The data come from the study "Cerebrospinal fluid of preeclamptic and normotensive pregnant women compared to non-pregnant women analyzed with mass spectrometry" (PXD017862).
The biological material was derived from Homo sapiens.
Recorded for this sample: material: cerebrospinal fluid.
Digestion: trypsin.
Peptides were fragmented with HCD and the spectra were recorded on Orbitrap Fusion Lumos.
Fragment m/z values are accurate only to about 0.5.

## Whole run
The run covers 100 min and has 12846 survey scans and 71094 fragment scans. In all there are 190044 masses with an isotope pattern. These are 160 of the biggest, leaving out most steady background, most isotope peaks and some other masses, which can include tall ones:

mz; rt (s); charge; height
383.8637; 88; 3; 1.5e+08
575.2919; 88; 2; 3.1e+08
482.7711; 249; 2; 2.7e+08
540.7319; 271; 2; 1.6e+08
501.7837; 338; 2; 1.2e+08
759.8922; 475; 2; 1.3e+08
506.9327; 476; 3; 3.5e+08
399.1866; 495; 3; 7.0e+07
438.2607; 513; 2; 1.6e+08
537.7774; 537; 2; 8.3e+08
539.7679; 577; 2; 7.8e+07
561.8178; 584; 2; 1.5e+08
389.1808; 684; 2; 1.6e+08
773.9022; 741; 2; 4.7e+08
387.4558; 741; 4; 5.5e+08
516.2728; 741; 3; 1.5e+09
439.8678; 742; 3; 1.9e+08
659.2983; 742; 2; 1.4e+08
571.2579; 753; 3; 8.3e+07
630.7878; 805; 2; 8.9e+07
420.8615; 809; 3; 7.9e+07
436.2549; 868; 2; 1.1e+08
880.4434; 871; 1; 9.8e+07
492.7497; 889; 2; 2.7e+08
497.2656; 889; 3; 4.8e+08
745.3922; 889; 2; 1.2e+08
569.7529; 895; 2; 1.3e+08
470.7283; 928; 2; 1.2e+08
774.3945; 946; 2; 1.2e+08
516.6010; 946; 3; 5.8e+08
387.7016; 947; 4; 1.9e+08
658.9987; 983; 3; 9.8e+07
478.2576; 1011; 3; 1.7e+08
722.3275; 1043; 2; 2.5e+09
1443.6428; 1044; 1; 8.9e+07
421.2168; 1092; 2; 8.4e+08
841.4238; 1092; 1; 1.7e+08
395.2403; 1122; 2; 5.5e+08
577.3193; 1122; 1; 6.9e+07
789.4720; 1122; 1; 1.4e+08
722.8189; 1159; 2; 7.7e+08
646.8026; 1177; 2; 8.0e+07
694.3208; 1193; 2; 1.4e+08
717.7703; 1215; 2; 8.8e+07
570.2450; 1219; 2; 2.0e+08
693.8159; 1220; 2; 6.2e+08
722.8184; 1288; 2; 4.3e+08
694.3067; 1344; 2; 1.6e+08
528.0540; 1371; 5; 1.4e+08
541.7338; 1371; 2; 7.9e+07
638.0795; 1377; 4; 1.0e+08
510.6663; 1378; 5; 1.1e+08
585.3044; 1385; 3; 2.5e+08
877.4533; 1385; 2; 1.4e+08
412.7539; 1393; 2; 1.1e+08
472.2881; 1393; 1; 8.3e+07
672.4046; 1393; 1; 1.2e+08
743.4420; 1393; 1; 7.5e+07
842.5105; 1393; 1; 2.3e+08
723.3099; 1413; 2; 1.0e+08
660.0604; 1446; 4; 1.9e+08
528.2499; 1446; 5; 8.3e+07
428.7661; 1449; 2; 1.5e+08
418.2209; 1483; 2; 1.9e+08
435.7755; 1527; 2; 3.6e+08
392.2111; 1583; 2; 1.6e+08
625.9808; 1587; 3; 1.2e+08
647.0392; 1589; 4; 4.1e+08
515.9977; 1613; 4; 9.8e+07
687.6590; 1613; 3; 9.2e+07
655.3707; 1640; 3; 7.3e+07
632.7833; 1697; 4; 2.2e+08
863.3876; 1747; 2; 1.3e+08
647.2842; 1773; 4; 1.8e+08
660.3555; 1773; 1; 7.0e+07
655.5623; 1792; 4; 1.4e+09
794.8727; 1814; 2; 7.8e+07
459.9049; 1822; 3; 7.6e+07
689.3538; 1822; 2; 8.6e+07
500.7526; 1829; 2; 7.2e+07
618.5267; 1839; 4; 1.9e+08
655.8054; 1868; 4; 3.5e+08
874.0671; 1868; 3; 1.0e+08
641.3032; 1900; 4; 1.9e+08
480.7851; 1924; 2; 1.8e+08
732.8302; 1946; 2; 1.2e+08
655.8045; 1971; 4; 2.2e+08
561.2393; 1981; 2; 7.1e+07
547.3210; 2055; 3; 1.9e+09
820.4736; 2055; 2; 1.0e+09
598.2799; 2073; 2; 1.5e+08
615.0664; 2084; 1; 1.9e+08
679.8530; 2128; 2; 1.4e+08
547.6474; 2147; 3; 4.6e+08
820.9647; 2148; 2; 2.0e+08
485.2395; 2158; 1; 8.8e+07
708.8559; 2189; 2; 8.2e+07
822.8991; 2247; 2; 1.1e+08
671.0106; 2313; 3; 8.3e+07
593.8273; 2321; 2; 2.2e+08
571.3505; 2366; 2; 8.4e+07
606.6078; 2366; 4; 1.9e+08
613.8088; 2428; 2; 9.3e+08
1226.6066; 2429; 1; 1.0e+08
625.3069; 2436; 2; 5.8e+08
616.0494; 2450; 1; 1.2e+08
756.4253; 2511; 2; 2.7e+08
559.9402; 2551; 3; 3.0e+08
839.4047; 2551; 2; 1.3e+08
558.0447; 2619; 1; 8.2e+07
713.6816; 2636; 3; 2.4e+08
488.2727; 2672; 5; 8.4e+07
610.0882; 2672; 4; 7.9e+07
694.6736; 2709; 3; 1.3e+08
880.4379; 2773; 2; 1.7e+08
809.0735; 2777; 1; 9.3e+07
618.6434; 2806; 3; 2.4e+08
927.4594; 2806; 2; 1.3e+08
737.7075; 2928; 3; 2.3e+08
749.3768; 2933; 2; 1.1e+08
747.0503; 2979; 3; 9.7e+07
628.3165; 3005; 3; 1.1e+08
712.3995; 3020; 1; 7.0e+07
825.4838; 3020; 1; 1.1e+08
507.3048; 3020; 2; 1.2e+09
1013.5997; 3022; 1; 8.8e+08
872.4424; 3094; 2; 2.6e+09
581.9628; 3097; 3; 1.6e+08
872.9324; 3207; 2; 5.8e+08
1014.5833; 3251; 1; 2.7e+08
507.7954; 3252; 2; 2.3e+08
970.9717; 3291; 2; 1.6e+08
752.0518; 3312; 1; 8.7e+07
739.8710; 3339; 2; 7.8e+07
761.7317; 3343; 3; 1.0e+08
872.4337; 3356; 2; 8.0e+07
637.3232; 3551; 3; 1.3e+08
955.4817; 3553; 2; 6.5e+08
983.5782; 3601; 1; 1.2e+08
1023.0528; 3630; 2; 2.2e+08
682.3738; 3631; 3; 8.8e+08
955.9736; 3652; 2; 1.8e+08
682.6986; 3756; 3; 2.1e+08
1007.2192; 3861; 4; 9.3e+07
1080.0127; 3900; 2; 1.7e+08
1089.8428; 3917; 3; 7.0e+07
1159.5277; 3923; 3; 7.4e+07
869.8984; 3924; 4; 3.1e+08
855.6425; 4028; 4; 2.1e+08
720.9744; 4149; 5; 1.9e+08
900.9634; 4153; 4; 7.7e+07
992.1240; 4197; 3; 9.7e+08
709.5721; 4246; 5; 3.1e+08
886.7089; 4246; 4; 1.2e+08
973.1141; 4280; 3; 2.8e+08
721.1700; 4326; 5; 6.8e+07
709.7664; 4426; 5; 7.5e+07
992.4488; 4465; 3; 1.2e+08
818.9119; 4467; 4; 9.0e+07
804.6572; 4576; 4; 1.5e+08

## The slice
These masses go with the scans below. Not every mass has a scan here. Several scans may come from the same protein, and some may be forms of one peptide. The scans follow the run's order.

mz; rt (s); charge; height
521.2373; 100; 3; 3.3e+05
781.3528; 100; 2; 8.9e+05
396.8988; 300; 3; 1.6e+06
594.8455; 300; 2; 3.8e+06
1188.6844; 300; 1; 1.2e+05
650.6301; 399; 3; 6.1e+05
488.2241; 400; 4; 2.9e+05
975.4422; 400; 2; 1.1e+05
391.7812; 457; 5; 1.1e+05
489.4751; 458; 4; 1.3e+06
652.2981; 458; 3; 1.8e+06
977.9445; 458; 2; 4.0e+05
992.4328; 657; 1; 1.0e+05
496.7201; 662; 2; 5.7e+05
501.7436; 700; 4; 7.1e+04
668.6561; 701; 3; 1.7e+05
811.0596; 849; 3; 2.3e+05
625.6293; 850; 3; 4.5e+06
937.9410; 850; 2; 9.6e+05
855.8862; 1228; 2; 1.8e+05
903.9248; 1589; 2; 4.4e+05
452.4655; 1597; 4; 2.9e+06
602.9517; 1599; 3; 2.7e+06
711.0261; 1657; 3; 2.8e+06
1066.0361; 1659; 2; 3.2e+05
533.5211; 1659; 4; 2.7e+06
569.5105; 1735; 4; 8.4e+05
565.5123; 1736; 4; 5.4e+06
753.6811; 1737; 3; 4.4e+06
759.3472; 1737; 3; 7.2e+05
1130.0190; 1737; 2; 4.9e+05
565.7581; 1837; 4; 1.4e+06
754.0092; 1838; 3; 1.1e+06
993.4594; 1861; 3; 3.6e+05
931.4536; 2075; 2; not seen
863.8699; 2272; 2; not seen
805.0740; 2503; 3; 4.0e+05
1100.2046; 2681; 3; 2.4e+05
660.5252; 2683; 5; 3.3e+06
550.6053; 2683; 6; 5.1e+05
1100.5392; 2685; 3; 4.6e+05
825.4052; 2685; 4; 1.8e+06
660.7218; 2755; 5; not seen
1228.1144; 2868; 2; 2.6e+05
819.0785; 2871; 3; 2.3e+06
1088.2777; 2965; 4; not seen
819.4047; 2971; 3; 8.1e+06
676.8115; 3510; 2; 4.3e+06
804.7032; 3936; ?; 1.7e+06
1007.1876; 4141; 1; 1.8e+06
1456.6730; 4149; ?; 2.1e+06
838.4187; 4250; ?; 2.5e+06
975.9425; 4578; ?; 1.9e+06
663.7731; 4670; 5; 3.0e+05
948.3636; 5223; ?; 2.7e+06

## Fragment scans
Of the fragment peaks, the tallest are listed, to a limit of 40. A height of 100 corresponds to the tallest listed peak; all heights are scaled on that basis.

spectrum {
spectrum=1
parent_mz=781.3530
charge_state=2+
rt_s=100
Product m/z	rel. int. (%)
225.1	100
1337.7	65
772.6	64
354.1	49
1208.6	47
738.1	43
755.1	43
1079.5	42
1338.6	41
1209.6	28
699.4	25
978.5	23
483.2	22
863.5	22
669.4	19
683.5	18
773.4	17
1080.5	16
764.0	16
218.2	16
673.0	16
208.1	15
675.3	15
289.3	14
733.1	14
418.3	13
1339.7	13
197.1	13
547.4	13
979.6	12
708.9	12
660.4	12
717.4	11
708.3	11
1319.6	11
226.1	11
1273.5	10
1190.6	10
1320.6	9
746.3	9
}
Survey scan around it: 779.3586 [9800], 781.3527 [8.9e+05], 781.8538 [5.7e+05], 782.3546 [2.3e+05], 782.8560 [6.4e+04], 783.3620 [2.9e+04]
Labelled peaks: 225.1 [b2]; 1337.7 [y12]; 772.6 [precursor-H2O++]; 354.1 [b3]; 1208.6 [y11]; 738.1 [y13++]; 1079.5 [y10]; 1338.6 [y12 isotope]; 1209.6 [y11 isotope]; 699.4 [b6]; 978.5 [y9]; 483.2 [b4]; 863.5 [y8]; 669.4 [y12++]; 1080.5 [y10 isotope]; 218.2 [y2]; 673.0 [b12++]; 208.1 [b2-NH3]; 675.3 [y6]; 289.3 [y3]; 418.3 [y4]; 197.1 [a2]; 547.4 [y5]; 979.6 [y9 isotope]; 660.4 [y12-H2O++]; 708.3 [b13++]; 1319.6 [y12-H2O]; 1273.5 [b11]; 1190.6 [y11-H2O]
Best match: SHEETDSTKEEAAK (high)
From: Secretogranin-3 (SCG3, Q8WXD2)

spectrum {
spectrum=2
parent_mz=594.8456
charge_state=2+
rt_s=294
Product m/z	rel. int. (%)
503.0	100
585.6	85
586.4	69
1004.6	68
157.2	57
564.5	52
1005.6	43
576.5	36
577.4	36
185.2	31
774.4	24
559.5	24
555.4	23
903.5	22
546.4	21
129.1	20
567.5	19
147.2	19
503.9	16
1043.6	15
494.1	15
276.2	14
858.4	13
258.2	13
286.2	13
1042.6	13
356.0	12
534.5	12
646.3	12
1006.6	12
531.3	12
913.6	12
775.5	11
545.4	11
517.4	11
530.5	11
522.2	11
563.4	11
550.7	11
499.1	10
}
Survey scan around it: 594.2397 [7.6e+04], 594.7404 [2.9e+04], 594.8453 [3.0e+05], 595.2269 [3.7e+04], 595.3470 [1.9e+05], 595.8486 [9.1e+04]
Labelled peaks: 503.0 [y8++]; 585.6 [precursor-H2O++]; 1004.6 [y8]; 157.2 [a2]; 1005.6 [y8 isotope]; 185.2 [b2]; 774.4 [y6]; 559.5 [y9++]; 903.5 [y7]; 129.1 [y1-H2O]; 147.2 [y1]; 276.2 [y2]; 258.2 [a3 or y2-H2O]; 286.2 [b3]; 1042.6 [b9]; 646.3 [y5]; 913.6 [b8]; 775.5 [y6 isotope]; 517.4 [y4]
Best match: AITEKEKIEK (high)
From: Secretogranin-3 (SCG3, Q8WXD2)

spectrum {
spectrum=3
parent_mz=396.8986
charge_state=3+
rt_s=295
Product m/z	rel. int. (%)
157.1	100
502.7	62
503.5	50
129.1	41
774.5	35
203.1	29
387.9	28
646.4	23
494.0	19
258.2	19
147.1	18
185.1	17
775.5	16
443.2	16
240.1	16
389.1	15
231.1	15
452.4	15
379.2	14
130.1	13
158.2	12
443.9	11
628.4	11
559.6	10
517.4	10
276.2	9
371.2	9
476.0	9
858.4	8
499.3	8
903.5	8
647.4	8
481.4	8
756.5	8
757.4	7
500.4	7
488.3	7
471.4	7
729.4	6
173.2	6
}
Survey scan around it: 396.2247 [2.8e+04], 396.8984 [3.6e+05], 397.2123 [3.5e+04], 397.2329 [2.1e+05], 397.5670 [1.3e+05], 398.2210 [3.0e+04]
Same neutral mass as scan 2, at another charge and at about the same time. Shared peaks include scan 2's y1, y2, y4, y5, y6, y7, y8++ and y9++.
Labelled peaks: 157.1 [a2]; 502.7 [y8++]; 129.1 [y1-H2O]; 774.5 [y6]; 387.9 [y6++]; 646.4 [y5]; 258.2 [a3 or y2-H2O]; 147.1 [y1]; 185.1 [b2]; 775.5 [y6 isotope]; 443.2 [y7-H2O++]; 389.1 [y3]; 452.4 [y7++]; 379.2 [y6-NH3++ or y6-H2O++]; 559.6 [y9++]; 517.4 [y4]; 276.2 [y2]; 371.2 [y3-H2O]; 499.3 [y4-H2O]; 903.5 [y7]; 647.4 [y5 isotope]; 756.5 [y6-H2O]
Best match: AITEKEKIEK (high)
From: Secretogranin-3 (SCG3, Q8WXD2)

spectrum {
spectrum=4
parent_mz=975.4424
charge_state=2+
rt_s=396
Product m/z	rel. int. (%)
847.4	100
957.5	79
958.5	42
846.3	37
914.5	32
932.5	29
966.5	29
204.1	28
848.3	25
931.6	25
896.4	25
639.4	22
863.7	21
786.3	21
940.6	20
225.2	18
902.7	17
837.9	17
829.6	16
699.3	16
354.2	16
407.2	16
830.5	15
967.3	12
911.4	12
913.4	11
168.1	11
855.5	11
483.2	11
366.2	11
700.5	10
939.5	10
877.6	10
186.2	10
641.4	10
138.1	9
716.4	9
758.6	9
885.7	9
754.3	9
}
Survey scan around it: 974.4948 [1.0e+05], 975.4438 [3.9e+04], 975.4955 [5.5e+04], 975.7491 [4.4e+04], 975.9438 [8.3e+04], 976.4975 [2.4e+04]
Relative to scan 1, the neutral mass is about 388.18 Da heavier. Shared peaks include scan 1's b2, b3, b4 and b6. Moved by the same mass, divided by the ion's charge: that scan's b13++ to 902.7 (b16++ here), y12++ to 863.7 (y15++ here).
Labelled peaks: 966.5 [precursor-H2O++]; 863.7 [y15++]; 786.3 [b7]; 225.2 [b2]; 902.7 [b16++]; 837.9 [b15++]; 699.3 [b6]; 354.2 [b3]; 407.2 [y3]; 483.2 [b4]
Best match: SHEETDSTKEEAAKMEK (high)
From: Secretogranin-3 (SCG3, Q8WXD2)

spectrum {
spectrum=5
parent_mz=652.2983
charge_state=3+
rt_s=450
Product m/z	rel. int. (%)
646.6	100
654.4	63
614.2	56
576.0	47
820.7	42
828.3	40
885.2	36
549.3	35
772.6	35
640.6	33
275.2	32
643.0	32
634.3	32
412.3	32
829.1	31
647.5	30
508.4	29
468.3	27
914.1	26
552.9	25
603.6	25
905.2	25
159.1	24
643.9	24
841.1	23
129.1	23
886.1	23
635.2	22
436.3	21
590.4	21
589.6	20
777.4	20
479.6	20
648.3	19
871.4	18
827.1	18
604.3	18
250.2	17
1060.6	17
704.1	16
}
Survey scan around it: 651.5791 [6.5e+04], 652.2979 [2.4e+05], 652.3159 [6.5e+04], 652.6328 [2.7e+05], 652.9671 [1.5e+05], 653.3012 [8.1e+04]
Labelled peaks: 646.6 [precursor-H2O+++]; 654.4 [b11++]; 614.2 [y15+++]; 820.7 [y13++]; 885.2 [y14++]; 549.3 [y4]; 772.6 [b13++]; 275.2 [y2]; 412.3 [y3]; 508.4 [b9++]; 905.2 [b15++]; 159.1 [a2]; 841.1 [b14++]; 129.1 [y1-H2O]; 436.3 [b7++]; 589.6 [b10++]; 777.4 [y6]; 479.6 [b8++]; 871.4 [b7]; 704.1 [b12++]
Best match: DAEFRHDSGYEVHHQK (high)
From: Amyloid-beta precursor protein (APP, P05067)

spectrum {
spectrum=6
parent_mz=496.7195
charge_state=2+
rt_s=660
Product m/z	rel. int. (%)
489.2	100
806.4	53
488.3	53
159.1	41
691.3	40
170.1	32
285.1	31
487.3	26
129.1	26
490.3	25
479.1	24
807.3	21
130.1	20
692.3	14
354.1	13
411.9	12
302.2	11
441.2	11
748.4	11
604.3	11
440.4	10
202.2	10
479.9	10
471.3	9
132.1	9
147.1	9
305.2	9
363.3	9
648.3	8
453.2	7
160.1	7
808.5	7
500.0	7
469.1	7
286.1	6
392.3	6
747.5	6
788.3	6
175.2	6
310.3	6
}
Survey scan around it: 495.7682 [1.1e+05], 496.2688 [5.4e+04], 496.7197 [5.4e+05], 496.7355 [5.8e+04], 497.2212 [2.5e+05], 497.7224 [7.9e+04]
Labelled peaks: 489.2 [y5]; 806.4 [y8]; 691.3 [y7]; 129.1 [y1-H2O]; 490.3 [y5 isotope]; 807.3 [y8 isotope]; 692.3 [y7 isotope]; 302.2 [b2]; 604.3 [y6]; 471.3 [y5-H2O]; 147.1 [y1]; 305.2 [y3]; 392.3 [y4]; 788.3 [y8-H2O]
Best match: WDSDPSGTK (high)
From: Amyloid-beta precursor protein (APP, P05067)

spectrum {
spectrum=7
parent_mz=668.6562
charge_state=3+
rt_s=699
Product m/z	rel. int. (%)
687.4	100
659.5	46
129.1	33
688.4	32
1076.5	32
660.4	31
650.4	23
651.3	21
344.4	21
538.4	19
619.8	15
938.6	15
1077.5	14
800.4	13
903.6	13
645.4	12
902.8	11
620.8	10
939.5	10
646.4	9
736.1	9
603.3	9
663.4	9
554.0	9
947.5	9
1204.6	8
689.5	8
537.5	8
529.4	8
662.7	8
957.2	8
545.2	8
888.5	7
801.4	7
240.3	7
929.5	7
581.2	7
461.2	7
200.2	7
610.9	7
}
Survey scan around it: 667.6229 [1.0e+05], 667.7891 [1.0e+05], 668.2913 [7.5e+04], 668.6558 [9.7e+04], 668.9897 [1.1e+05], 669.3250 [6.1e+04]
Labelled peaks: 687.4 [y6]; 659.5 [b12++]; 688.4 [y6 isotope]; 1076.5 [b10]; 650.4 [b12-H2O++]; 344.4 [y6++]; 938.6 [y17++]; 1077.5 [b10 isotope]; 800.4 [y7]; 902.8 [y16++]; 947.5 [b9]; 1204.6 [b11]; 529.4 [y9++]; 662.7 [precursor-H2O+++]; 545.2 [b5]; 461.2 [y4]; 200.2 [b2]; 610.9 [b17+++]
Best match: KATEDEGSEQ(+0.98)KIPEATNR (fairly high)
From: Antithrombin-III (SERPINC1, P01008)

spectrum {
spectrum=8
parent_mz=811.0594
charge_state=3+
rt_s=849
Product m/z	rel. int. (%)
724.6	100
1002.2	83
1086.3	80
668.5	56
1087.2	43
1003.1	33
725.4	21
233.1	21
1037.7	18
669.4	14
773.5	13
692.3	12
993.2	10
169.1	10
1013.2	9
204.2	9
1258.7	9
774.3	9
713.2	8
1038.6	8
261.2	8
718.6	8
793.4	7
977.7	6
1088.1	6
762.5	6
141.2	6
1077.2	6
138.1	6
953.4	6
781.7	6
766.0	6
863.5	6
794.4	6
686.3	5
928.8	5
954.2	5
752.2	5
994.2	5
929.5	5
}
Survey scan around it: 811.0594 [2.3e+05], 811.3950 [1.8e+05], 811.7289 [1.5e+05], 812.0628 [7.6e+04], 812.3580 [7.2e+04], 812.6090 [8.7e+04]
Labelled peaks: 724.6 [y20+++]; 1002.2 [y18++]; 1086.3 [y20++]; 233.1 [a2]; 1037.7 [y19++]; 773.5 [y21+++]; 692.3 [y19+++]; 993.2 [y18-H2O++]; 261.2 [b2]; 762.5 [b21+++]; 1077.2 [y20-H2O++]; 953.4 [y17++]; 781.7 [y14++]; 863.5 [y8]; 929.5 [a9]
Best match: LFPAPSEKSHEETDSTKEEAAK (fairly high)
From: Secretogranin-3 (SCG3, Q8WXD2)

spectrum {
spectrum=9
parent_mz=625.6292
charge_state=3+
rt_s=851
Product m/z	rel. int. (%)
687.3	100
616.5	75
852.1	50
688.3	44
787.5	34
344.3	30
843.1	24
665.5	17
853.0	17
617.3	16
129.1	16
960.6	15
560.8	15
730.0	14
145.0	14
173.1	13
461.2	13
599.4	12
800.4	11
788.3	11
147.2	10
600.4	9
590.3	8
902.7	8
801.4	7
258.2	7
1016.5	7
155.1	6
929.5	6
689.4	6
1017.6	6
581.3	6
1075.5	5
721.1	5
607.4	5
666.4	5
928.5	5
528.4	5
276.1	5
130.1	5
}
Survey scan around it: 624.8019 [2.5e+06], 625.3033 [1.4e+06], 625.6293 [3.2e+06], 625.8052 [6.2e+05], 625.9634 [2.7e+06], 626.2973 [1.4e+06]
Against scan 7, this peptide measures about 129.08 Da lighter. Recurring here: scan 7's y4, y6, y6++, y7 and y16++. Shifted by that mass: that scan's b11 to 1075.5 (b10 here).
Labelled peaks: 687.3 [y6]; 852.1 [y15++]; 688.3 [y6 isotope]; 787.5 [y14++]; 344.3 [y6++]; 843.1 [y15-H2O++]; 665.5 [y12++]; 730.0 [y13++]; 145.0 [a2 or y2++]; 173.1 [b2]; 461.2 [y4]; 800.4 [y7]; 590.3 [y5]; 902.7 [y16++]; 155.1 [b2-H2O]; 1075.5 [b10]; 928.5 [y8]
Best match: ATEDEGSEQKIPEATNR (high)
From: Antithrombin-III (SERPINC1, P01008)

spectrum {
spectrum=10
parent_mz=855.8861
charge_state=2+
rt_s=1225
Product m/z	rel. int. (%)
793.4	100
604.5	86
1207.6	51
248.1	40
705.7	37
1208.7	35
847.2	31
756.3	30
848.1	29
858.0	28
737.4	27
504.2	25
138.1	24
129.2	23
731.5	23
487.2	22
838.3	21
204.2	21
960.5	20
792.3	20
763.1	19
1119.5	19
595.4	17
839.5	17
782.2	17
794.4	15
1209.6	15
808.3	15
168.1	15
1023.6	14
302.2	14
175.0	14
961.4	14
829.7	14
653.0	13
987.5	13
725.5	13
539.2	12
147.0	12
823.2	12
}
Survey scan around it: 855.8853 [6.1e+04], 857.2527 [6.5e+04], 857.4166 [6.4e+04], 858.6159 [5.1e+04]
Against scan 6, this peptide measures about 718.33 Da heavier. Shared peaks include that scan's b2 and y1. Moved by the same mass: scan 6's y3 to 1023.6 (y9 here), y5 to 1207.6 (y11 here).
Labelled peaks: 604.5 [y11++]; 1207.6 [y11]; 248.1 [y2]; 705.7 [y13++]; 1208.7 [y11 isotope]; 847.2 [precursor-H2O++]; 737.4 [y6]; 504.2 [b4]; 129.2 [y1-H2O]; 763.1 [y14++]; 595.4 [y11-H2O++]; 1023.6 [y9]; 302.2 [b2]; 653.0 [y12-H2O++]; 147.0 [y1]
Best match: WDSDPSGTKTC(+57.02)IDTK (high)
From: Amyloid-beta precursor protein (APP, P05067)

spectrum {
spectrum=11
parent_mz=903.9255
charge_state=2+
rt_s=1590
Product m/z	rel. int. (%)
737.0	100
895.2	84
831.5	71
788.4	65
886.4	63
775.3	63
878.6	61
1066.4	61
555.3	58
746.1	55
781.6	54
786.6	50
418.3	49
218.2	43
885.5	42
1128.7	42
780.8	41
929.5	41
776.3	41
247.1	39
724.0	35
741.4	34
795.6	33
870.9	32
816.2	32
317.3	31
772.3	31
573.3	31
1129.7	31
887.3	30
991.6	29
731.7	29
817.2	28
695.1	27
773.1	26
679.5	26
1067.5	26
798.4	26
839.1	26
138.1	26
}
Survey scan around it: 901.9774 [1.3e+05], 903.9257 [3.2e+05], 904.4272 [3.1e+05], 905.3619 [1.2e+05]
Labelled peaks: 895.2 [precursor-H2O++]; 878.6 [y7]; 1066.4 [b9]; 555.3 [y5]; 418.3 [y4]; 218.2 [y2]; 1128.7 [y9]; 929.5 [b8]; 247.1 [b2]; 741.4 [y6]; 816.2 [b7]; 317.3 [y3]; 1129.7 [y9 isotope]; 991.6 [y8]; 731.7 [y12++]; 1067.5 [b9 isotope]; 798.4 [b7-H2O]
Best match: MDVCETHLHWHTVAK (high)
From: Amyloid-beta precursor protein (APP, P05067)

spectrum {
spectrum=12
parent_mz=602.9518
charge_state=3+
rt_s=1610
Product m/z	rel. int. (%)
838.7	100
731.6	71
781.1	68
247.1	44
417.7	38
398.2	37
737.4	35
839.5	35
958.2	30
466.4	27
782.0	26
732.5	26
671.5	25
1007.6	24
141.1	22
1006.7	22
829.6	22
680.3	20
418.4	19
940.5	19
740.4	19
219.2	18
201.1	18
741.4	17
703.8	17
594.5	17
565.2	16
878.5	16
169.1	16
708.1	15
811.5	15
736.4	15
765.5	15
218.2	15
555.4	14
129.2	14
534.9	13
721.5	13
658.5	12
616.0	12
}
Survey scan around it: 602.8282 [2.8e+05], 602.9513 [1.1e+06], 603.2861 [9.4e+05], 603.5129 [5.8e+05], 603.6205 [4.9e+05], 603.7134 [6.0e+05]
The same neutral mass as scan 11, in a different charge state and at about the same time. The peaks in common include that scan's b2, y2, y4, y5, y7 and y12++.
Labelled peaks: 838.7 [y14++]; 731.6 [y12++]; 781.1 [y13++]; 247.1 [b2]; 829.6 [y14-H2O++]; 680.3 [y11++]; 418.4 [y4]; 219.2 [a2]; 201.1 [y2-NH3]; 565.2 [y9++]; 878.5 [y7]; 218.2 [y2]; 555.4 [y5]; 129.2 [y1-H2O]
Best match: MDVCETHLHWHTVAK (high)
From: Amyloid-beta precursor protein (APP, P05067)

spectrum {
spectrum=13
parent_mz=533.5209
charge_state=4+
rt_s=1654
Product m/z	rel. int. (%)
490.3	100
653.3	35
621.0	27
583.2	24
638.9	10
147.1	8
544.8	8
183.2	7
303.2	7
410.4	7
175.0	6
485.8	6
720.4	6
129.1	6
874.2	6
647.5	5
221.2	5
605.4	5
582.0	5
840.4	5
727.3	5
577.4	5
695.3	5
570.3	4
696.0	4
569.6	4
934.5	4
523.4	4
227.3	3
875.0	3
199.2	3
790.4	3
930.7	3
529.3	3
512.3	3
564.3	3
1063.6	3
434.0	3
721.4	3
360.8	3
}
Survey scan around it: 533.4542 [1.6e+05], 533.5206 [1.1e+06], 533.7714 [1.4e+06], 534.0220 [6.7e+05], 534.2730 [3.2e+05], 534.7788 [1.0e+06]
Labelled peaks: 653.3 [y17+++ or b18+++]; 621.0 [y16+++]; 583.2 [y15+++]; 638.9 [y11++]; 147.1 [a2]; 303.2 [y5++]; 410.4 [y7++]; 720.4 [y6]; 874.2 [y15++]; 605.4 [y5]; 582.0 [y10++]; 695.3 [y12++]; 934.5 [y8]; 930.7 [y16++]; 1063.6 [y9]; 721.4 [y6 isotope]; 360.8 [y6++]
Best match: SSPLDNKLNVEDVDSTKNR (high)
From: Secretogranin-3 (SCG3, Q8WXD2)

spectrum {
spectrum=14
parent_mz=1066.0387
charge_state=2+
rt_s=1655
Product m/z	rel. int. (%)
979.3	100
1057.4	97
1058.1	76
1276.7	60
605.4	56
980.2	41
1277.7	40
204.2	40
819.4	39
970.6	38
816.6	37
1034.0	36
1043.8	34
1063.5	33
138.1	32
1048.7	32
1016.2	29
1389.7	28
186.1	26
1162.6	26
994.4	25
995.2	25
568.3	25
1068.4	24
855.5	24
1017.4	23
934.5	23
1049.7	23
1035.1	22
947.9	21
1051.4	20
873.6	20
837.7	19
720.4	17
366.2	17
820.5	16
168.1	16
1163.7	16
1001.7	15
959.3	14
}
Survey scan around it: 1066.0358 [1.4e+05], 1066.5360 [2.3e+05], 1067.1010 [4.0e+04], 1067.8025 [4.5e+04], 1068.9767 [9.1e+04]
Same neutral mass as scan 13, in a different charge state and at about the same time. The peaks in common include that scan's y5, y6, y8 and y9.
Labelled peaks: 979.3 [y17++ or b18++]; 1057.4 [precursor-H2O++]; 1276.7 [y11]; 605.4 [y5]; 1277.7 [y11 isotope]; 819.4 [y7]; 816.6 [y14++]; 1063.5 [y9]; 1389.7 [y12]; 1162.6 [y10]; 855.5 [b8]; 934.5 [y8]; 720.4 [y6]; 820.5 [y7 isotope]; 1163.7 [y10 isotope]
Best match: SSPLDNKLNVEDVDSTKNR (high)
From: Secretogranin-3 (SCG3, Q8WXD2)

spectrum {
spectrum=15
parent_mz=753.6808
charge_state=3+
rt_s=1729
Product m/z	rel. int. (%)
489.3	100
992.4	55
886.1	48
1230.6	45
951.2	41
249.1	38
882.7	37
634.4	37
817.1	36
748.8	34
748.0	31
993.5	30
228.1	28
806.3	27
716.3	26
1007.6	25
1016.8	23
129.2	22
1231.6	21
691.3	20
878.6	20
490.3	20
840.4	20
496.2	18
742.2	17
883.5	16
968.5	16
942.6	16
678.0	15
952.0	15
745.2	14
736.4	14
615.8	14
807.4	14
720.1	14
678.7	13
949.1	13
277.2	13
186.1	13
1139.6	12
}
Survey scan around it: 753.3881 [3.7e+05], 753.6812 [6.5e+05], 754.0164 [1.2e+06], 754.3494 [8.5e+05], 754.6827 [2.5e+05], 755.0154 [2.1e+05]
Against scan 6, this peptide measures about 1266.60 Da heavier. The peaks in common include scan 6's y5, y7 and y8.
Labelled peaks: 489.3 [y5]; 992.4 [y9]; 886.1 [b15++]; 951.2 [y17++]; 882.7 [y16++]; 634.4 [b11++]; 817.1 [y15++]; 748.0 [precursor-H2O+++]; 993.5 [y9 isotope]; 228.1 [b2]; 806.3 [y8]; 716.3 [y19+++]; 1007.6 [y18-H2O++]; 1016.8 [y18++]; 129.2 [y1-H2O]; 691.3 [y7]; 490.3 [y5 isotope]; 840.4 [b7]; 496.2 [b4]; 968.5 [b8]; 678.0 [y18+++]; 807.4 [y8 isotope]; 1139.6 [b10]
Best match: LNMHMNVQNGKWDSDPSGTK (high)
From: Amyloid-beta precursor protein (APP, P05067)

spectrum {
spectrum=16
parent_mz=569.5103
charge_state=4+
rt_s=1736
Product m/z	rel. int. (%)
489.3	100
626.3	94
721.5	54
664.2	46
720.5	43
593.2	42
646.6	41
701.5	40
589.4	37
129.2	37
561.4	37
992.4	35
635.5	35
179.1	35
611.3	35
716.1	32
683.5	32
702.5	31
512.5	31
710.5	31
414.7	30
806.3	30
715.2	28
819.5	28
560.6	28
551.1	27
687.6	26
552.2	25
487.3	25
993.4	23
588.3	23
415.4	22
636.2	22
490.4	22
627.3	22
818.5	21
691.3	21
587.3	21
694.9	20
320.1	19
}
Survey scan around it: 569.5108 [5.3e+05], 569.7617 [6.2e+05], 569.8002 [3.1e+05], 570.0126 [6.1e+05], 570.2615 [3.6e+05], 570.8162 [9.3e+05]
Compared with scan 15, this peptide measures about 15.99 Da heavier. Recurring here: that scan's y5, y7, y8 and y9. Moved by the same mass, divided by the ion's charge: scan 15's y18+++ to 683.5, y19+++ to 721.5.
Labelled peaks: 489.3 [y5]; 721.5 [y19+++]; 646.6 [y12++]; 589.4 [y11++]; 129.2 [y1-H2O]; 992.4 [y9]; 683.5 [y18+++]; 710.5 [y13++]; 806.3 [y8]; 560.6 [y10++]; 993.4 [y9 isotope]; 490.4 [y5 isotope]; 691.3 [y7]; 587.3 [y6-NH3]
Best match: LNM(+15.99)HMNVQNGKWDSDPSGTK (low); alternatively LNMHM(+15.99)NVQNGKWDSDPSGTK (very low)
Too few site-determining ions to place the modification firmly.
From: Amyloid-beta precursor protein (APP, P05067)

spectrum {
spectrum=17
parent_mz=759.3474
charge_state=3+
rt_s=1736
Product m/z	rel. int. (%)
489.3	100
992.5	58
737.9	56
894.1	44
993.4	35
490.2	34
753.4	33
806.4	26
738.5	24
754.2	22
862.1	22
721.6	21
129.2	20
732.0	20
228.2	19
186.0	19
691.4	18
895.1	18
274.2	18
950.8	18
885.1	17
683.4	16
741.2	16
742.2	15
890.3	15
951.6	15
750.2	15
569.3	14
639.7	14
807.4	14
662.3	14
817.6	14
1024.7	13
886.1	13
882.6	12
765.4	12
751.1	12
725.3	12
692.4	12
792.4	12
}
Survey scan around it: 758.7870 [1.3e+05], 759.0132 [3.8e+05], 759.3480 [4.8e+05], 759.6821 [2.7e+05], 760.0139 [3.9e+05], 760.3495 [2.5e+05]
Labelled peaks: 489.3 [y5]; 992.5 [y9]; 894.1 [b15++]; 993.4 [y9 isotope]; 490.2 [y5 isotope]; 753.4 [precursor-H2O+++]; 806.4 [y8]; 721.6 [y19+++]; 129.2 [y1-H2O]; 228.2 [b2]; 691.4 [y7]; 885.1 [b15-H2O++]; 683.4 [y18+++]; 569.3 [b10-H2O++]; 639.7 [y17+++]; 807.4 [y8 isotope]; 1024.7 [y18++]
Best match: LNMHM(+15.99)NVQNGKWDSDPSGTK picked at isotope +1 (low); alternatively LNM(+15.99)HMNVQNGKWDSDPSGTK picked at isotope +1 (very low)
Too few site-determining ions to place the modification firmly.
From: Amyloid-beta precursor protein (APP, P05067)

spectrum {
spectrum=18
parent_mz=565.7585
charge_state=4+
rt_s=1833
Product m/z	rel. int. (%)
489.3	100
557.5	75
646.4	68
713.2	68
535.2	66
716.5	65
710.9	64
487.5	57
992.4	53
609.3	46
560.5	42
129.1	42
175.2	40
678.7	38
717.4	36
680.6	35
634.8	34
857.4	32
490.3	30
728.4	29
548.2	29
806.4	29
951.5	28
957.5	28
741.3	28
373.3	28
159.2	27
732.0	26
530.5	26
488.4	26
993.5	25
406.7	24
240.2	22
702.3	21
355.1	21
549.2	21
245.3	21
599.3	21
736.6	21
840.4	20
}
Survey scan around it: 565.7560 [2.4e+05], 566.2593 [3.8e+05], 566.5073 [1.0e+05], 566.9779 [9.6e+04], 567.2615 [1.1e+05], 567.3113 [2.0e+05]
Compared with scan 15, this peptide measures about 0.98 Da heavier. The peaks in common include scan 15's b7, y5, y8, y9, y17++ and y19+++.
Labelled peaks: 489.3 [y5]; 716.5 [y19+++]; 710.9 [y13++]; 992.4 [y9]; 609.3 [b5-H2O]; 129.1 [y1-H2O]; 678.7 [y18+++]; 634.8 [b11++ or y17+++]; 490.3 [y5 isotope]; 806.4 [y8]; 951.5 [y17++]; 741.3 [b6]; 159.2 [immonium W]; 993.5 [y9 isotope]; 245.3 [y5++]; 599.3 [a5]; 840.4 [b7]
Best match: LNMHMNVQN(+0.98)GKWDSDPSGTK (medium); alternatively LNMHMNVQ(+0.98)NGKWDSDPSGTK (very low)
Too few site-determining ions to place the modification firmly.
From: Amyloid-beta precursor protein (APP, P05067)

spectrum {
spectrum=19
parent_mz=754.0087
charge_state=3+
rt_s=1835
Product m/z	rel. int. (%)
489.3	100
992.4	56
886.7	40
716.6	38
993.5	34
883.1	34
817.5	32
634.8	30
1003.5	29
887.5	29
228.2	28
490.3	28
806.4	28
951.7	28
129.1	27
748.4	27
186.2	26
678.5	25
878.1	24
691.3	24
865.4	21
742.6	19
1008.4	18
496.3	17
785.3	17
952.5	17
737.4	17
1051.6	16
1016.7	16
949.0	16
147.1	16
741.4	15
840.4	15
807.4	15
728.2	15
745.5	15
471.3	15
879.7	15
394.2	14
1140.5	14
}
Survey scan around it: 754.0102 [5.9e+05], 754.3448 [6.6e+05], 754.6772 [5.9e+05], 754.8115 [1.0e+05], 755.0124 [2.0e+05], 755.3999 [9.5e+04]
Against scan 15, this peptide measures about 0.98 Da heavier. Recurring here: that scan's y5, y7, y8, y9, y15++, y16++, y17++ and y19+++.
Labelled peaks: 489.3 [y5]; 992.4 [y9]; 886.7 [b15++]; 716.6 [y19+++]; 993.5 [y9 isotope]; 883.1 [y16++]; 817.5 [y15++]; 634.8 [b11++]; 228.2 [b2]; 490.3 [y5 isotope]; 806.4 [y8]; 951.7 [y17++]; 129.1 [y1-H2O]; 748.4 [precursor-H2O+++]; 678.5 [y18+++]; 691.3 [y7]; 1008.4 [y18-NH3++ or y18-H2O++]; 496.3 [b4]; 785.3 [b13++]; 147.1 [y1]; 741.4 [b6]; 840.4 [b7]; 807.4 [y8 isotope]; 728.2 [b12++]; 471.3 [y5-H2O]; 1140.5 [b10]
Best match: LNMHMNVQN(+0.98)GKWDSDPSGTK (medium); alternatively LNMHMNVQ(+0.98)NGKWDSDPSGTK (very low)
Too few site-determining ions to place the modification firmly.
From: Amyloid-beta precursor protein (APP, P05067)

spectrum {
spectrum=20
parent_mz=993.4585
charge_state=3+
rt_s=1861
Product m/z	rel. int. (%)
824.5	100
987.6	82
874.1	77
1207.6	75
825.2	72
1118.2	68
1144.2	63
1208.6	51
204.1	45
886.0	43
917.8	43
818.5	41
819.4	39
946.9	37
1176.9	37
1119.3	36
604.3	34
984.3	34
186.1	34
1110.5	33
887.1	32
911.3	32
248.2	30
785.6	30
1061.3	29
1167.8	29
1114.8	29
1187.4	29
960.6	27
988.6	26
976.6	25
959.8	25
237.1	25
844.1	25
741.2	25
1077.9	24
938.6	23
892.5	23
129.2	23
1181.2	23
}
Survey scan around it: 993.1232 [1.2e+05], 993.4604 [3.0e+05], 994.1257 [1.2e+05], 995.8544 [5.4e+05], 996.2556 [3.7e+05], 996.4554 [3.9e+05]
Labelled peaks: 874.1 [y23+++]; 1207.6 [y11]; 1208.6 [y11 isotope]; 886.0 [b15++]; 917.8 [y24+++]; 604.3 [y11++]; 1110.5 [y10]; 248.2 [y2]; 741.2 [b6]; 129.2 [y1-H2O]
Best match: LNMHMNVQNGKWDSDPSGTKTC(+57.02)IDTK picked at isotope +1 (low); alternatively LNMHMNVQN(+0.98)GKWDSDPSGTKTC(+57.02)IDTK (very low)
Deamidation and a 13C precursor both add about 1 Da.
From: Amyloid-beta precursor protein (APP, P05067), if the peptide is right

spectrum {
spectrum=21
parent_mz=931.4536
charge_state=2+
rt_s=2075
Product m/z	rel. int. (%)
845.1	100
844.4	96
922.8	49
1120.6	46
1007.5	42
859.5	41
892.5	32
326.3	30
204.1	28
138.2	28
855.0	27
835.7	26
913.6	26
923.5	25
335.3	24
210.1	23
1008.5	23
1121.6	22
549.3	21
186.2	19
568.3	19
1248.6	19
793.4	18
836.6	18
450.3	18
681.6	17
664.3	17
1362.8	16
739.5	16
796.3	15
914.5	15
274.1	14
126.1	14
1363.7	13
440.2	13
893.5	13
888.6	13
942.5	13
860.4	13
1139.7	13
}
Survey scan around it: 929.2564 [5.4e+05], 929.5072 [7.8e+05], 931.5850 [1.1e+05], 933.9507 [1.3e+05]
Labelled peaks: 844.4 [y15++]; 922.8 [precursor-H2O++]; 1120.6 [y10]; 1007.5 [y9]; 892.5 [y8]; 335.3 [y3]; 1008.5 [y9 isotope]; 1121.6 [y10 isotope]; 549.3 [y5]; 1248.6 [y11]; 793.4 [y7]; 450.3 [y4]; 664.3 [y6]; 1362.8 [y12]; 739.5 [y13++]; 1363.7 [y12 isotope]; 893.5 [y8 isotope]; 942.5 [a9]
Best match: SSPLDNKLN(+0.98)VEDVDSTK (high)
From: Secretogranin-3 (SCG3, Q8WXD2)

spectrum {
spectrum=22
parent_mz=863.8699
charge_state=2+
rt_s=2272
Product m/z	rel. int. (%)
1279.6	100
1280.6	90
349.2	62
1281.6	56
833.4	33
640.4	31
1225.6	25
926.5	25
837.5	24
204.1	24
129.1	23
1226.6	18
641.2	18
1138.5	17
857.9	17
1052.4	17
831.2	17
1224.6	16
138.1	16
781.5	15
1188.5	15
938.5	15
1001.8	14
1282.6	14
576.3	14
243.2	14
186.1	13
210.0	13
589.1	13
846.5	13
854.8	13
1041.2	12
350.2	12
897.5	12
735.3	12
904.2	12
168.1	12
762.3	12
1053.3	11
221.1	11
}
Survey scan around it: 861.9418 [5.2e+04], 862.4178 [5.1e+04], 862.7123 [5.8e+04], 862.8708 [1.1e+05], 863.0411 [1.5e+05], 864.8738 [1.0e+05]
Labelled peaks: 1279.6 [y12]; 1280.6 [y12 isotope]; 349.2 [b3]; 833.4 [y8]; 640.4 [y12++]; 204.1 [b2-NH3]; 576.3 [y5]; 854.8 [precursor-H2O++]; 350.2 [b3 isotope]; 762.3 [y7 or b7-NH3]; 221.1 [b2]
Best match: YGQVPMCDAGEQCAVR (fairly high)
From: Cocaine- and amphetamine-regulated transcript protein (CARTPT, Q16568)

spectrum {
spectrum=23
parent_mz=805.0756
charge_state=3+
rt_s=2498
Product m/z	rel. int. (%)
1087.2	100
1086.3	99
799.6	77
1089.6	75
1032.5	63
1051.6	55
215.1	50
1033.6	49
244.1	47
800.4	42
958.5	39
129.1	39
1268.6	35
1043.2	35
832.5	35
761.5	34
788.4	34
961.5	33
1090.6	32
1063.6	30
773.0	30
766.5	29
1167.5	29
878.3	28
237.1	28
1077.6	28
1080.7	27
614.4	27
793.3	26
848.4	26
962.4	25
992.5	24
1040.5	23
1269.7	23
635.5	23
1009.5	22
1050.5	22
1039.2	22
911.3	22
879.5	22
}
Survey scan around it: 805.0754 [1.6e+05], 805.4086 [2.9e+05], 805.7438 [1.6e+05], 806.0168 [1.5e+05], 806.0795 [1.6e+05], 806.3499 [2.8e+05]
Labelled peaks: 1086.3 [y19++]; 1032.5 [y9]; 215.1 [a2]; 1033.6 [y9 isotope]; 129.1 [y1-H2O]; 1268.6 [b11]; 832.5 [y7]; 761.5 [y6]; 961.5 [y8]; 766.5 [b7-NH3]; 614.4 [y5-H2O]; 962.4 [y8 isotope]; 992.5 [b9-H2O]; 1269.7 [b11 isotope]
Best match: ELSAERPLNEQ(+0.98)IAEAEEDKIK (medium); alternatively ELSAERPLN(+0.98)EQIAEAEEDKIK (very low)
Too few site-determining ions to place the modification firmly.
From: Secretogranin-3 (SCG3, Q8WXD2)

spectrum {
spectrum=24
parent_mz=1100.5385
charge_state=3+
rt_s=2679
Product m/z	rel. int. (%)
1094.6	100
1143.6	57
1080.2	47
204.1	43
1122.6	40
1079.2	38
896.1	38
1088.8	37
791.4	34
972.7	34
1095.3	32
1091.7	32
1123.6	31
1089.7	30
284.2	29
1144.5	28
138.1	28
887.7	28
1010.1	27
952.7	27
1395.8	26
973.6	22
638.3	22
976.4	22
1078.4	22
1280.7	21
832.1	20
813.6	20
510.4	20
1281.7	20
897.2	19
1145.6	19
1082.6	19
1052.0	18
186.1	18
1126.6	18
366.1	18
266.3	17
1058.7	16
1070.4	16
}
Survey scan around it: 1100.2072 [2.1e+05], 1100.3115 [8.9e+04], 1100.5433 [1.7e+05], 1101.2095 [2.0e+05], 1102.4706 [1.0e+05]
Labelled peaks: 1094.6 [precursor-H2O+++]; 1143.6 [b10]; 1080.2 [b20-H2O++]; 1122.6 [y10]; 896.1 [b16++]; 1088.8 [b20++]; 972.7 [y18++]; 1123.6 [y10 isotope]; 284.2 [y2]; 1144.5 [b10 isotope]; 887.7 [y16++]; 1010.1 [b18++]; 952.7 [b17++]; 1395.8 [y13]; 638.3 [b6]; 976.4 [y26+++]; 1078.4 [y20++]; 1280.7 [y12]; 832.1 [b15++]; 510.4 [b5]; 1281.7 [y12 isotope]
Best match: SGLDHKFQDDPDGLHQLDGTPLTAEDIVHK picked at isotope +1 (fairly high)
From: Secretogranin-3 (SCG3, Q8WXD2)

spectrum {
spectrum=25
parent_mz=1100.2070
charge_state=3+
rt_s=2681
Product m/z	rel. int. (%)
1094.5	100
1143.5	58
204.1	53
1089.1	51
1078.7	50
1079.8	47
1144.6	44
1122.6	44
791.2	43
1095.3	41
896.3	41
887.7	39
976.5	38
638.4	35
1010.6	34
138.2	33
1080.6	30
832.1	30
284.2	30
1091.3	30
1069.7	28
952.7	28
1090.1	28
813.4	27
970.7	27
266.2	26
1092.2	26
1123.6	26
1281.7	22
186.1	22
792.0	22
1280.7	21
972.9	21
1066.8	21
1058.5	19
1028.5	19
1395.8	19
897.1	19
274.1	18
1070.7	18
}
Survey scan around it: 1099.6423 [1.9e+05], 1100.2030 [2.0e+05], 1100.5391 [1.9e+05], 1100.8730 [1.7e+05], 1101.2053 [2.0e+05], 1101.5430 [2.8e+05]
Labelled peaks: 1094.5 [precursor-H2O+++]; 1143.5 [b10]; 1089.1 [b20++]; 1078.7 [y20++]; 1144.6 [b10 isotope]; 1122.6 [y10]; 896.3 [b16++]; 887.7 [y16++]; 976.5 [y26+++]; 638.4 [b6]; 832.1 [b15++]; 284.2 [y2]; 1069.7 [y20-H2O++]; 952.7 [b17++]; 266.2 [y2-H2O]; 1123.6 [y10 isotope]; 1280.7 [y12]; 972.9 [y18++ or b27+++]; 1028.5 [b9]; 1395.8 [y13]
Best match: SGLDHKFQDDPDGLHQLDGTPLTAEDIVHK (fairly high)
From: Secretogranin-3 (SCG3, Q8WXD2)

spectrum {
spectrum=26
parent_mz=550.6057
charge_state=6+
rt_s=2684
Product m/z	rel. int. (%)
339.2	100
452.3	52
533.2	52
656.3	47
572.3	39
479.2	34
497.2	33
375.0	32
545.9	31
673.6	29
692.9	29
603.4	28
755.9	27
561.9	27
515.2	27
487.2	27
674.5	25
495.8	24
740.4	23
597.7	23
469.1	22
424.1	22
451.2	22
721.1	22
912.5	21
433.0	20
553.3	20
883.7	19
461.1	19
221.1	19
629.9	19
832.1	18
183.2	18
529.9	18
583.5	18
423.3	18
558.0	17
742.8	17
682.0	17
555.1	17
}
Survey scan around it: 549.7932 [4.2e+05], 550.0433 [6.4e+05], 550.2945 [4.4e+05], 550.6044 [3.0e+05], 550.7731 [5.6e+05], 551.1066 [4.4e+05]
Labelled peaks: 572.3 [b10++]; 692.9 [b19+++]; 561.9 [y10++]; 740.4 [y6]; 597.7 [b16+++]; 912.5 [y8]; 832.1 [b15++]; 555.1 [b15+++]
Best match: SGLDHKFQDDPDGLHQLDGTPLTAEDIVHK (fairly high)
From: Secretogranin-3 (SCG3, Q8WXD2)

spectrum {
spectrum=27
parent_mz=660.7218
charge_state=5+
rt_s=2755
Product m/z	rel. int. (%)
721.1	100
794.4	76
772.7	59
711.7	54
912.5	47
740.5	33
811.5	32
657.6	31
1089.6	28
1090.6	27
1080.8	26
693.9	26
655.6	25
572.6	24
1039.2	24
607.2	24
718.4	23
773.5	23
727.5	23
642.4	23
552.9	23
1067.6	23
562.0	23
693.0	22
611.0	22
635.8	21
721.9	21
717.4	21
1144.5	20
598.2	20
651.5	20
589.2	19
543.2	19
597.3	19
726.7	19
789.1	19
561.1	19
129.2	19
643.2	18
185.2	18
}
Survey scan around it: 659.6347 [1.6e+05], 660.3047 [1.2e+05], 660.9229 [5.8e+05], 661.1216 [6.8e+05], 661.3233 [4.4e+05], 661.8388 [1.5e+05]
Compared with scan 26, this peptide measures about 0.98 Da heavier. Recurring here: that scan's y6, y8 and y10++.
Labelled peaks: 794.4 [y7-NH3]; 912.5 [y8]; 740.5 [y6]; 811.5 [y7]; 1089.6 [b20++]; 1039.2 [b19++]; 562.0 [y10++]; 635.8 [b17+++]; 1144.5 [b10]; 598.2 [b16+++]; 129.2 [y1-H2O]
Best match: SGLDHKFQ(+0.98)DDPDGLHQLDGTPLTAEDIVHK (low); alternatively SGLDHKFQDDPDGLHQ(+0.98)LDGTPLTAEDIVHK (very low)
Too few site-determining ions to place the modification firmly.
From: Secretogranin-3 (SCG3, Q8WXD2), if the peptide is right

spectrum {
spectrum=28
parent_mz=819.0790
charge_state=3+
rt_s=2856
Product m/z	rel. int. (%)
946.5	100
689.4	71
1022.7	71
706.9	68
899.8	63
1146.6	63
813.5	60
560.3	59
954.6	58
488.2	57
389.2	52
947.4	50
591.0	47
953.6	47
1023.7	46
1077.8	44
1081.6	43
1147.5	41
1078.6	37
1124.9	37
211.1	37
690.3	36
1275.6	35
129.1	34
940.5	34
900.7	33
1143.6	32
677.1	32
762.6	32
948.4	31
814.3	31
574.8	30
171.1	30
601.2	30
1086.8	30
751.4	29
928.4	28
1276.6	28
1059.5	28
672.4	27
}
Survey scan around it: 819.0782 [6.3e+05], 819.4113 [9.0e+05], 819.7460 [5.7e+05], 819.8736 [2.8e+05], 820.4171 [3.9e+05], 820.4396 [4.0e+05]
Labelled peaks: 946.5 [y8]; 689.4 [y6]; 1022.7 [y17++]; 1146.6 [y10]; 813.5 [precursor-H2O+++]; 560.3 [y5]; 947.4 [y8 isotope]; 591.0 [b10++]; 953.6 [b8]; 1081.6 [b9]; 1147.5 [y10 isotope]; 690.3 [y6 isotope]; 1275.6 [y11]; 762.6 [y19+++]; 171.1 [b2]; 1086.8 [y18++]; 751.4 [y13++]; 928.4 [y8-H2O]; 1276.6 [y11 isotope]; 1059.5 [y9]; 672.4 [y6-NH3]
Best match: AVIQHFQEKVESLEQEAANER (high)
From: Amyloid-beta precursor protein (APP, P05067)

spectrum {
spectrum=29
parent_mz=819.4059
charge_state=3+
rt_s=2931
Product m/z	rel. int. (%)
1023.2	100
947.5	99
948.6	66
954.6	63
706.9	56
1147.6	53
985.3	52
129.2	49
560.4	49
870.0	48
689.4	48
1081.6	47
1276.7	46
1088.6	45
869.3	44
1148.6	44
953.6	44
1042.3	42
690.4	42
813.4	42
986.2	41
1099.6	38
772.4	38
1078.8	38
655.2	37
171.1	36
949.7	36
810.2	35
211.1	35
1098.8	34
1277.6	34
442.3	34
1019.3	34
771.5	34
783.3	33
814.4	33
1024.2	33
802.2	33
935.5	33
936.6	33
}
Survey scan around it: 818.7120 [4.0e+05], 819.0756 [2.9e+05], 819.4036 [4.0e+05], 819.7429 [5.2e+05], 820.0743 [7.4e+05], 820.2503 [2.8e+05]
Compared with scan 28, the neutral mass is about 0.98 Da heavier. Recurring here: that scan's b2, b8, b9, y5, y6 and y17++.
Labelled peaks: 1023.2 [y17++]; 947.5 [y8]; 948.6 [y8 isotope]; 954.6 [y16++]; 1147.6 [y10]; 560.4 [y5]; 689.4 [y6]; 1081.6 [b9]; 1276.7 [y11]; 1148.6 [y10 isotope]; 953.6 [b8]; 171.1 [b2]; 1277.6 [y11 isotope]; 935.5 [b8-H2O]
Best match: AVIQHFQEKVESLEQ(+0.98)EAANER (fairly high)
From: Amyloid-beta precursor protein (APP, P05067)

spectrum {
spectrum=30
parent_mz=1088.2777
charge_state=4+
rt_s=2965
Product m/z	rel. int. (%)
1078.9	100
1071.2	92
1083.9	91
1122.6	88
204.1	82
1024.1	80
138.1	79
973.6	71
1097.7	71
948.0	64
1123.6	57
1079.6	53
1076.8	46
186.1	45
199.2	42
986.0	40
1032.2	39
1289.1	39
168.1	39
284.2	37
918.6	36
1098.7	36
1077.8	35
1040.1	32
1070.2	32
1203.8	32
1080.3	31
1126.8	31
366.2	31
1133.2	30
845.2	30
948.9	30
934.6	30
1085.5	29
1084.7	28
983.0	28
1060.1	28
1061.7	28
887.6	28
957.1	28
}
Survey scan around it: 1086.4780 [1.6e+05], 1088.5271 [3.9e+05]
Labelled peaks: 1078.9 [y20++]; 1122.6 [y10]; 1024.1 [b27+++]; 1097.7 [b19++]; 948.0 [b25+++]; 1123.6 [y10 isotope]; 1076.8 [b29+++]; 199.2 [a2]; 284.2 [y2]; 918.6 [b16++]; 1040.1 [b18++]; 1203.8 [b21++]; 845.2 [b15++]; 887.6 [y16++]
Best match: LIDDYDSTKSGLDHKFQDDPDGLHQLDGTPLTAEDIVHK picked at isotope +1 (fairly high)
From: Secretogranin-3 (SCG3, Q8WXD2)

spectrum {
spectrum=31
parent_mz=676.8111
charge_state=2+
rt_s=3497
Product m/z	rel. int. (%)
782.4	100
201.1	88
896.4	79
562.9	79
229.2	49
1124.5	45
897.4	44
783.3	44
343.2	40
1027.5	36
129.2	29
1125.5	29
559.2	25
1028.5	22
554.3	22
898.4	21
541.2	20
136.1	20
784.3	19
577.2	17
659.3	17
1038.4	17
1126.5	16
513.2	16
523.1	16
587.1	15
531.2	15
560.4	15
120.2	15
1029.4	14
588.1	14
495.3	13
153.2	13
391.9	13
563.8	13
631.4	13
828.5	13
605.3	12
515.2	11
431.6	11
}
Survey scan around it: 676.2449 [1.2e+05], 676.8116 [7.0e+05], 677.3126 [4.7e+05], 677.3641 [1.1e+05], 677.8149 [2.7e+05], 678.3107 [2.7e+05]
Labelled peaks: 782.4 [y6]; 201.1 [a2]; 896.4 [y7]; 562.9 [y9++]; 229.2 [b2]; 1124.5 [y9]; 897.4 [y7 isotope]; 783.3 [y6 isotope]; 343.2 [y5++]; 1027.5 [y8]; 1125.5 [y9 isotope]; 1028.5 [y8 isotope]; 554.3 [y4]; 136.1 [immonium Y]; 391.9 [y6++]
Best match: DIPMNPMCIYR (high)
From: Antithrombin-III (SERPINC1, P01008)

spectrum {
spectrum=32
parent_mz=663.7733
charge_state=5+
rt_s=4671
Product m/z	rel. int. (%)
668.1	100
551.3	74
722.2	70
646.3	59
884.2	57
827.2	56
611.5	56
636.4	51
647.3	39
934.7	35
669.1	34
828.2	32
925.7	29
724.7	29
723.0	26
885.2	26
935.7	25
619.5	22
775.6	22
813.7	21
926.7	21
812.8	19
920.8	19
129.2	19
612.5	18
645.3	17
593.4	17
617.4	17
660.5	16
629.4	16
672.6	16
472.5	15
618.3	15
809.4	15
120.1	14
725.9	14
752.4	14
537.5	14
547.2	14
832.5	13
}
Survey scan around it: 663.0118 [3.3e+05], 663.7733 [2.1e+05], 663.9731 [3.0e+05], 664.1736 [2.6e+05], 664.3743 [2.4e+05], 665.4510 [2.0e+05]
Labelled peaks: 668.1 [y12++]; 722.2 [b12++]; 884.2 [b15++]; 827.2 [b14++]; 611.5 [y11++]; 934.7 [b16++]; 925.7 [b16-H2O++]; 724.7 [y13++]; 129.2 [y1-H2O]; 660.5 [precursor-H2O^5]; 672.6 [b11++]; 472.5 [y9++]; 120.1 [immonium F]
Best match: ANRPFLVFIREVPLNTIIFMGRVANPCVK (fairly high)
From: Antithrombin-III (SERPINC1, P01008)

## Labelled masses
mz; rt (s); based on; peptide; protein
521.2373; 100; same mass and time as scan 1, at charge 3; SHEETDSTKEEAAK; SCG3
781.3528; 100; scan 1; SHEETDSTKEEAAK; SCG3
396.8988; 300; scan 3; AITEKEKIEK; SCG3
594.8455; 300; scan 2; AITEKEKIEK; SCG3
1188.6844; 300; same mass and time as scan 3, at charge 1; AITEKEKIEK; SCG3
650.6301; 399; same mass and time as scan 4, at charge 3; SHEETDSTKEEAAKMEK; SCG3
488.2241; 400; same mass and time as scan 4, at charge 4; SHEETDSTKEEAAKMEK; SCG3
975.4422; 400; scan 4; SHEETDSTKEEAAKMEK; SCG3
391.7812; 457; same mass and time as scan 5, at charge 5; DAEFRHDSGYEVHHQK; APP
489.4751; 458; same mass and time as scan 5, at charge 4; DAEFRHDSGYEVHHQK; APP
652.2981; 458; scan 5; DAEFRHDSGYEVHHQK; APP
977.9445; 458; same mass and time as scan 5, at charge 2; DAEFRHDSGYEVHHQK; APP
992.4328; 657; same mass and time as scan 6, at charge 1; WDSDPSGTK; APP
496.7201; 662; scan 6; WDSDPSGTK; APP
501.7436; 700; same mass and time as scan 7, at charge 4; KATEDEGSEQ(+0.98)KIPEATNR; SERPINC1
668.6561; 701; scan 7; KATEDEGSEQ(+0.98)KIPEATNR; SERPINC1
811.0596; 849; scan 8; LFPAPSEKSHEETDSTKEEAAK; SCG3
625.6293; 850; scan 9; ATEDEGSEQKIPEATNR; SERPINC1
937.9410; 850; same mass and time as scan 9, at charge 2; ATEDEGSEQKIPEATNR; SERPINC1
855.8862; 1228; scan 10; WDSDPSGTKTC(+57.02)IDTK; APP
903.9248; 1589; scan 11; MDVCETHLHWHTVAK; APP
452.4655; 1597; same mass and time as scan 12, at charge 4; MDVCETHLHWHTVAK; APP
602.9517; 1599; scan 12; MDVCETHLHWHTVAK; APP
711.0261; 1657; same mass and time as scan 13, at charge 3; SSPLDNKLNVEDVDSTKNR; SCG3
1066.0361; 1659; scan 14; SSPLDNKLNVEDVDSTKNR; SCG3
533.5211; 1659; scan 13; SSPLDNKLNVEDVDSTKNR; SCG3
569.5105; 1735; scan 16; LNM(+15.99)HMNVQNGKWDSDPSGTK (site uncertain); APP
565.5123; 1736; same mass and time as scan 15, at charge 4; LNMHMNVQNGKWDSDPSGTK; APP
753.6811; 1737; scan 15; LNMHMNVQNGKWDSDPSGTK; APP
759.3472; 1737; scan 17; LNMHM(+15.99)NVQNGKWDSDPSGTK picked at isotope +1 (site uncertain); APP
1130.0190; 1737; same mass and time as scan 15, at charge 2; LNMHMNVQNGKWDSDPSGTK; APP
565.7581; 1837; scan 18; LNMHMNVQN(+0.98)GKWDSDPSGTK (site uncertain); APP
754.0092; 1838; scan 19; LNMHMNVQN(+0.98)GKWDSDPSGTK (site uncertain); APP
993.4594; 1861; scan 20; LNMHMNVQNGKWDSDPSGTKTC(+57.02)IDTK picked at isotope +1 (only a guess); APP, if the peptide is right
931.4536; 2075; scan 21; SSPLDNKLN(+0.98)VEDVDSTK; SCG3
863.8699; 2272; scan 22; YGQVPMCDAGEQCAVR; CARTPT
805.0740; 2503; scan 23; ELSAERPLNEQ(+0.98)IAEAEEDKIK (site uncertain); SCG3
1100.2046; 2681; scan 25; SGLDHKFQDDPDGLHQLDGTPLTAEDIVHK; SCG3
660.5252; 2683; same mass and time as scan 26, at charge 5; SGLDHKFQDDPDGLHQLDGTPLTAEDIVHK; SCG3
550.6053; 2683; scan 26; SGLDHKFQDDPDGLHQLDGTPLTAEDIVHK; SCG3
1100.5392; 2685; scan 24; SGLDHKFQDDPDGLHQLDGTPLTAEDIVHK picked at isotope +1; SCG3
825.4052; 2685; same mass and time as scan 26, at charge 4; SGLDHKFQDDPDGLHQLDGTPLTAEDIVHK; SCG3
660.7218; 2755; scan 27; SGLDHKFQ(+0.98)DDPDGLHQLDGTPLTAEDIVHK (uncertain); SCG3, if the peptide is right
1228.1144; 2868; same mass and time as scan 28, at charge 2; AVIQHFQEKVESLEQEAANER; APP
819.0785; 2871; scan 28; AVIQHFQEKVESLEQEAANER; APP
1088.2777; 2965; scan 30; LIDDYDSTKSGLDHKFQDDPDGLHQLDGTPLTAEDIVHK picked at isotope +1; SCG3
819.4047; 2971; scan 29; AVIQHFQEKVESLEQ(+0.98)EAANER; APP
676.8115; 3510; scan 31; DIPMNPMCIYR; SERPINC1
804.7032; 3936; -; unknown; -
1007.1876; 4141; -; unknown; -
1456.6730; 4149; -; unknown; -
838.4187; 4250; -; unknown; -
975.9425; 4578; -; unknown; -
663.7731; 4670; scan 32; ANRPFLVFIREVPLNTIIFMGRVANPCVK; SERPINC1
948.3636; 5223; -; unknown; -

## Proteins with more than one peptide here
- Scans 1, 2, 3, 4, 8, 13, 14, 21, 23, 24, 25, 26 and 30: 9 peptides of Secretogranin-3 (SCG3, Q8WXD2). These scans cover residues 35-55, 80-89, 96-114, 116-154 and 354-378 of its 468 residues. Scan 27 may belong here too.
- Scans 5, 6, 10, 11, 12, 15, 16, 17, 18, 19, 28 and 29: 6 peptides of Amyloid-beta precursor protein (APP, P05067). These scans cover residues 41-66, 141-155, 430-450 and 672-687 of its 770 residues. Scan 20 may belong here too.
- Scans 7, 9, 31 and 32: 4 peptides of Antithrombin-III (SERPINC1, P01008). These scans cover residues 46-56, 61-78 and 436-464 of its 464 residues.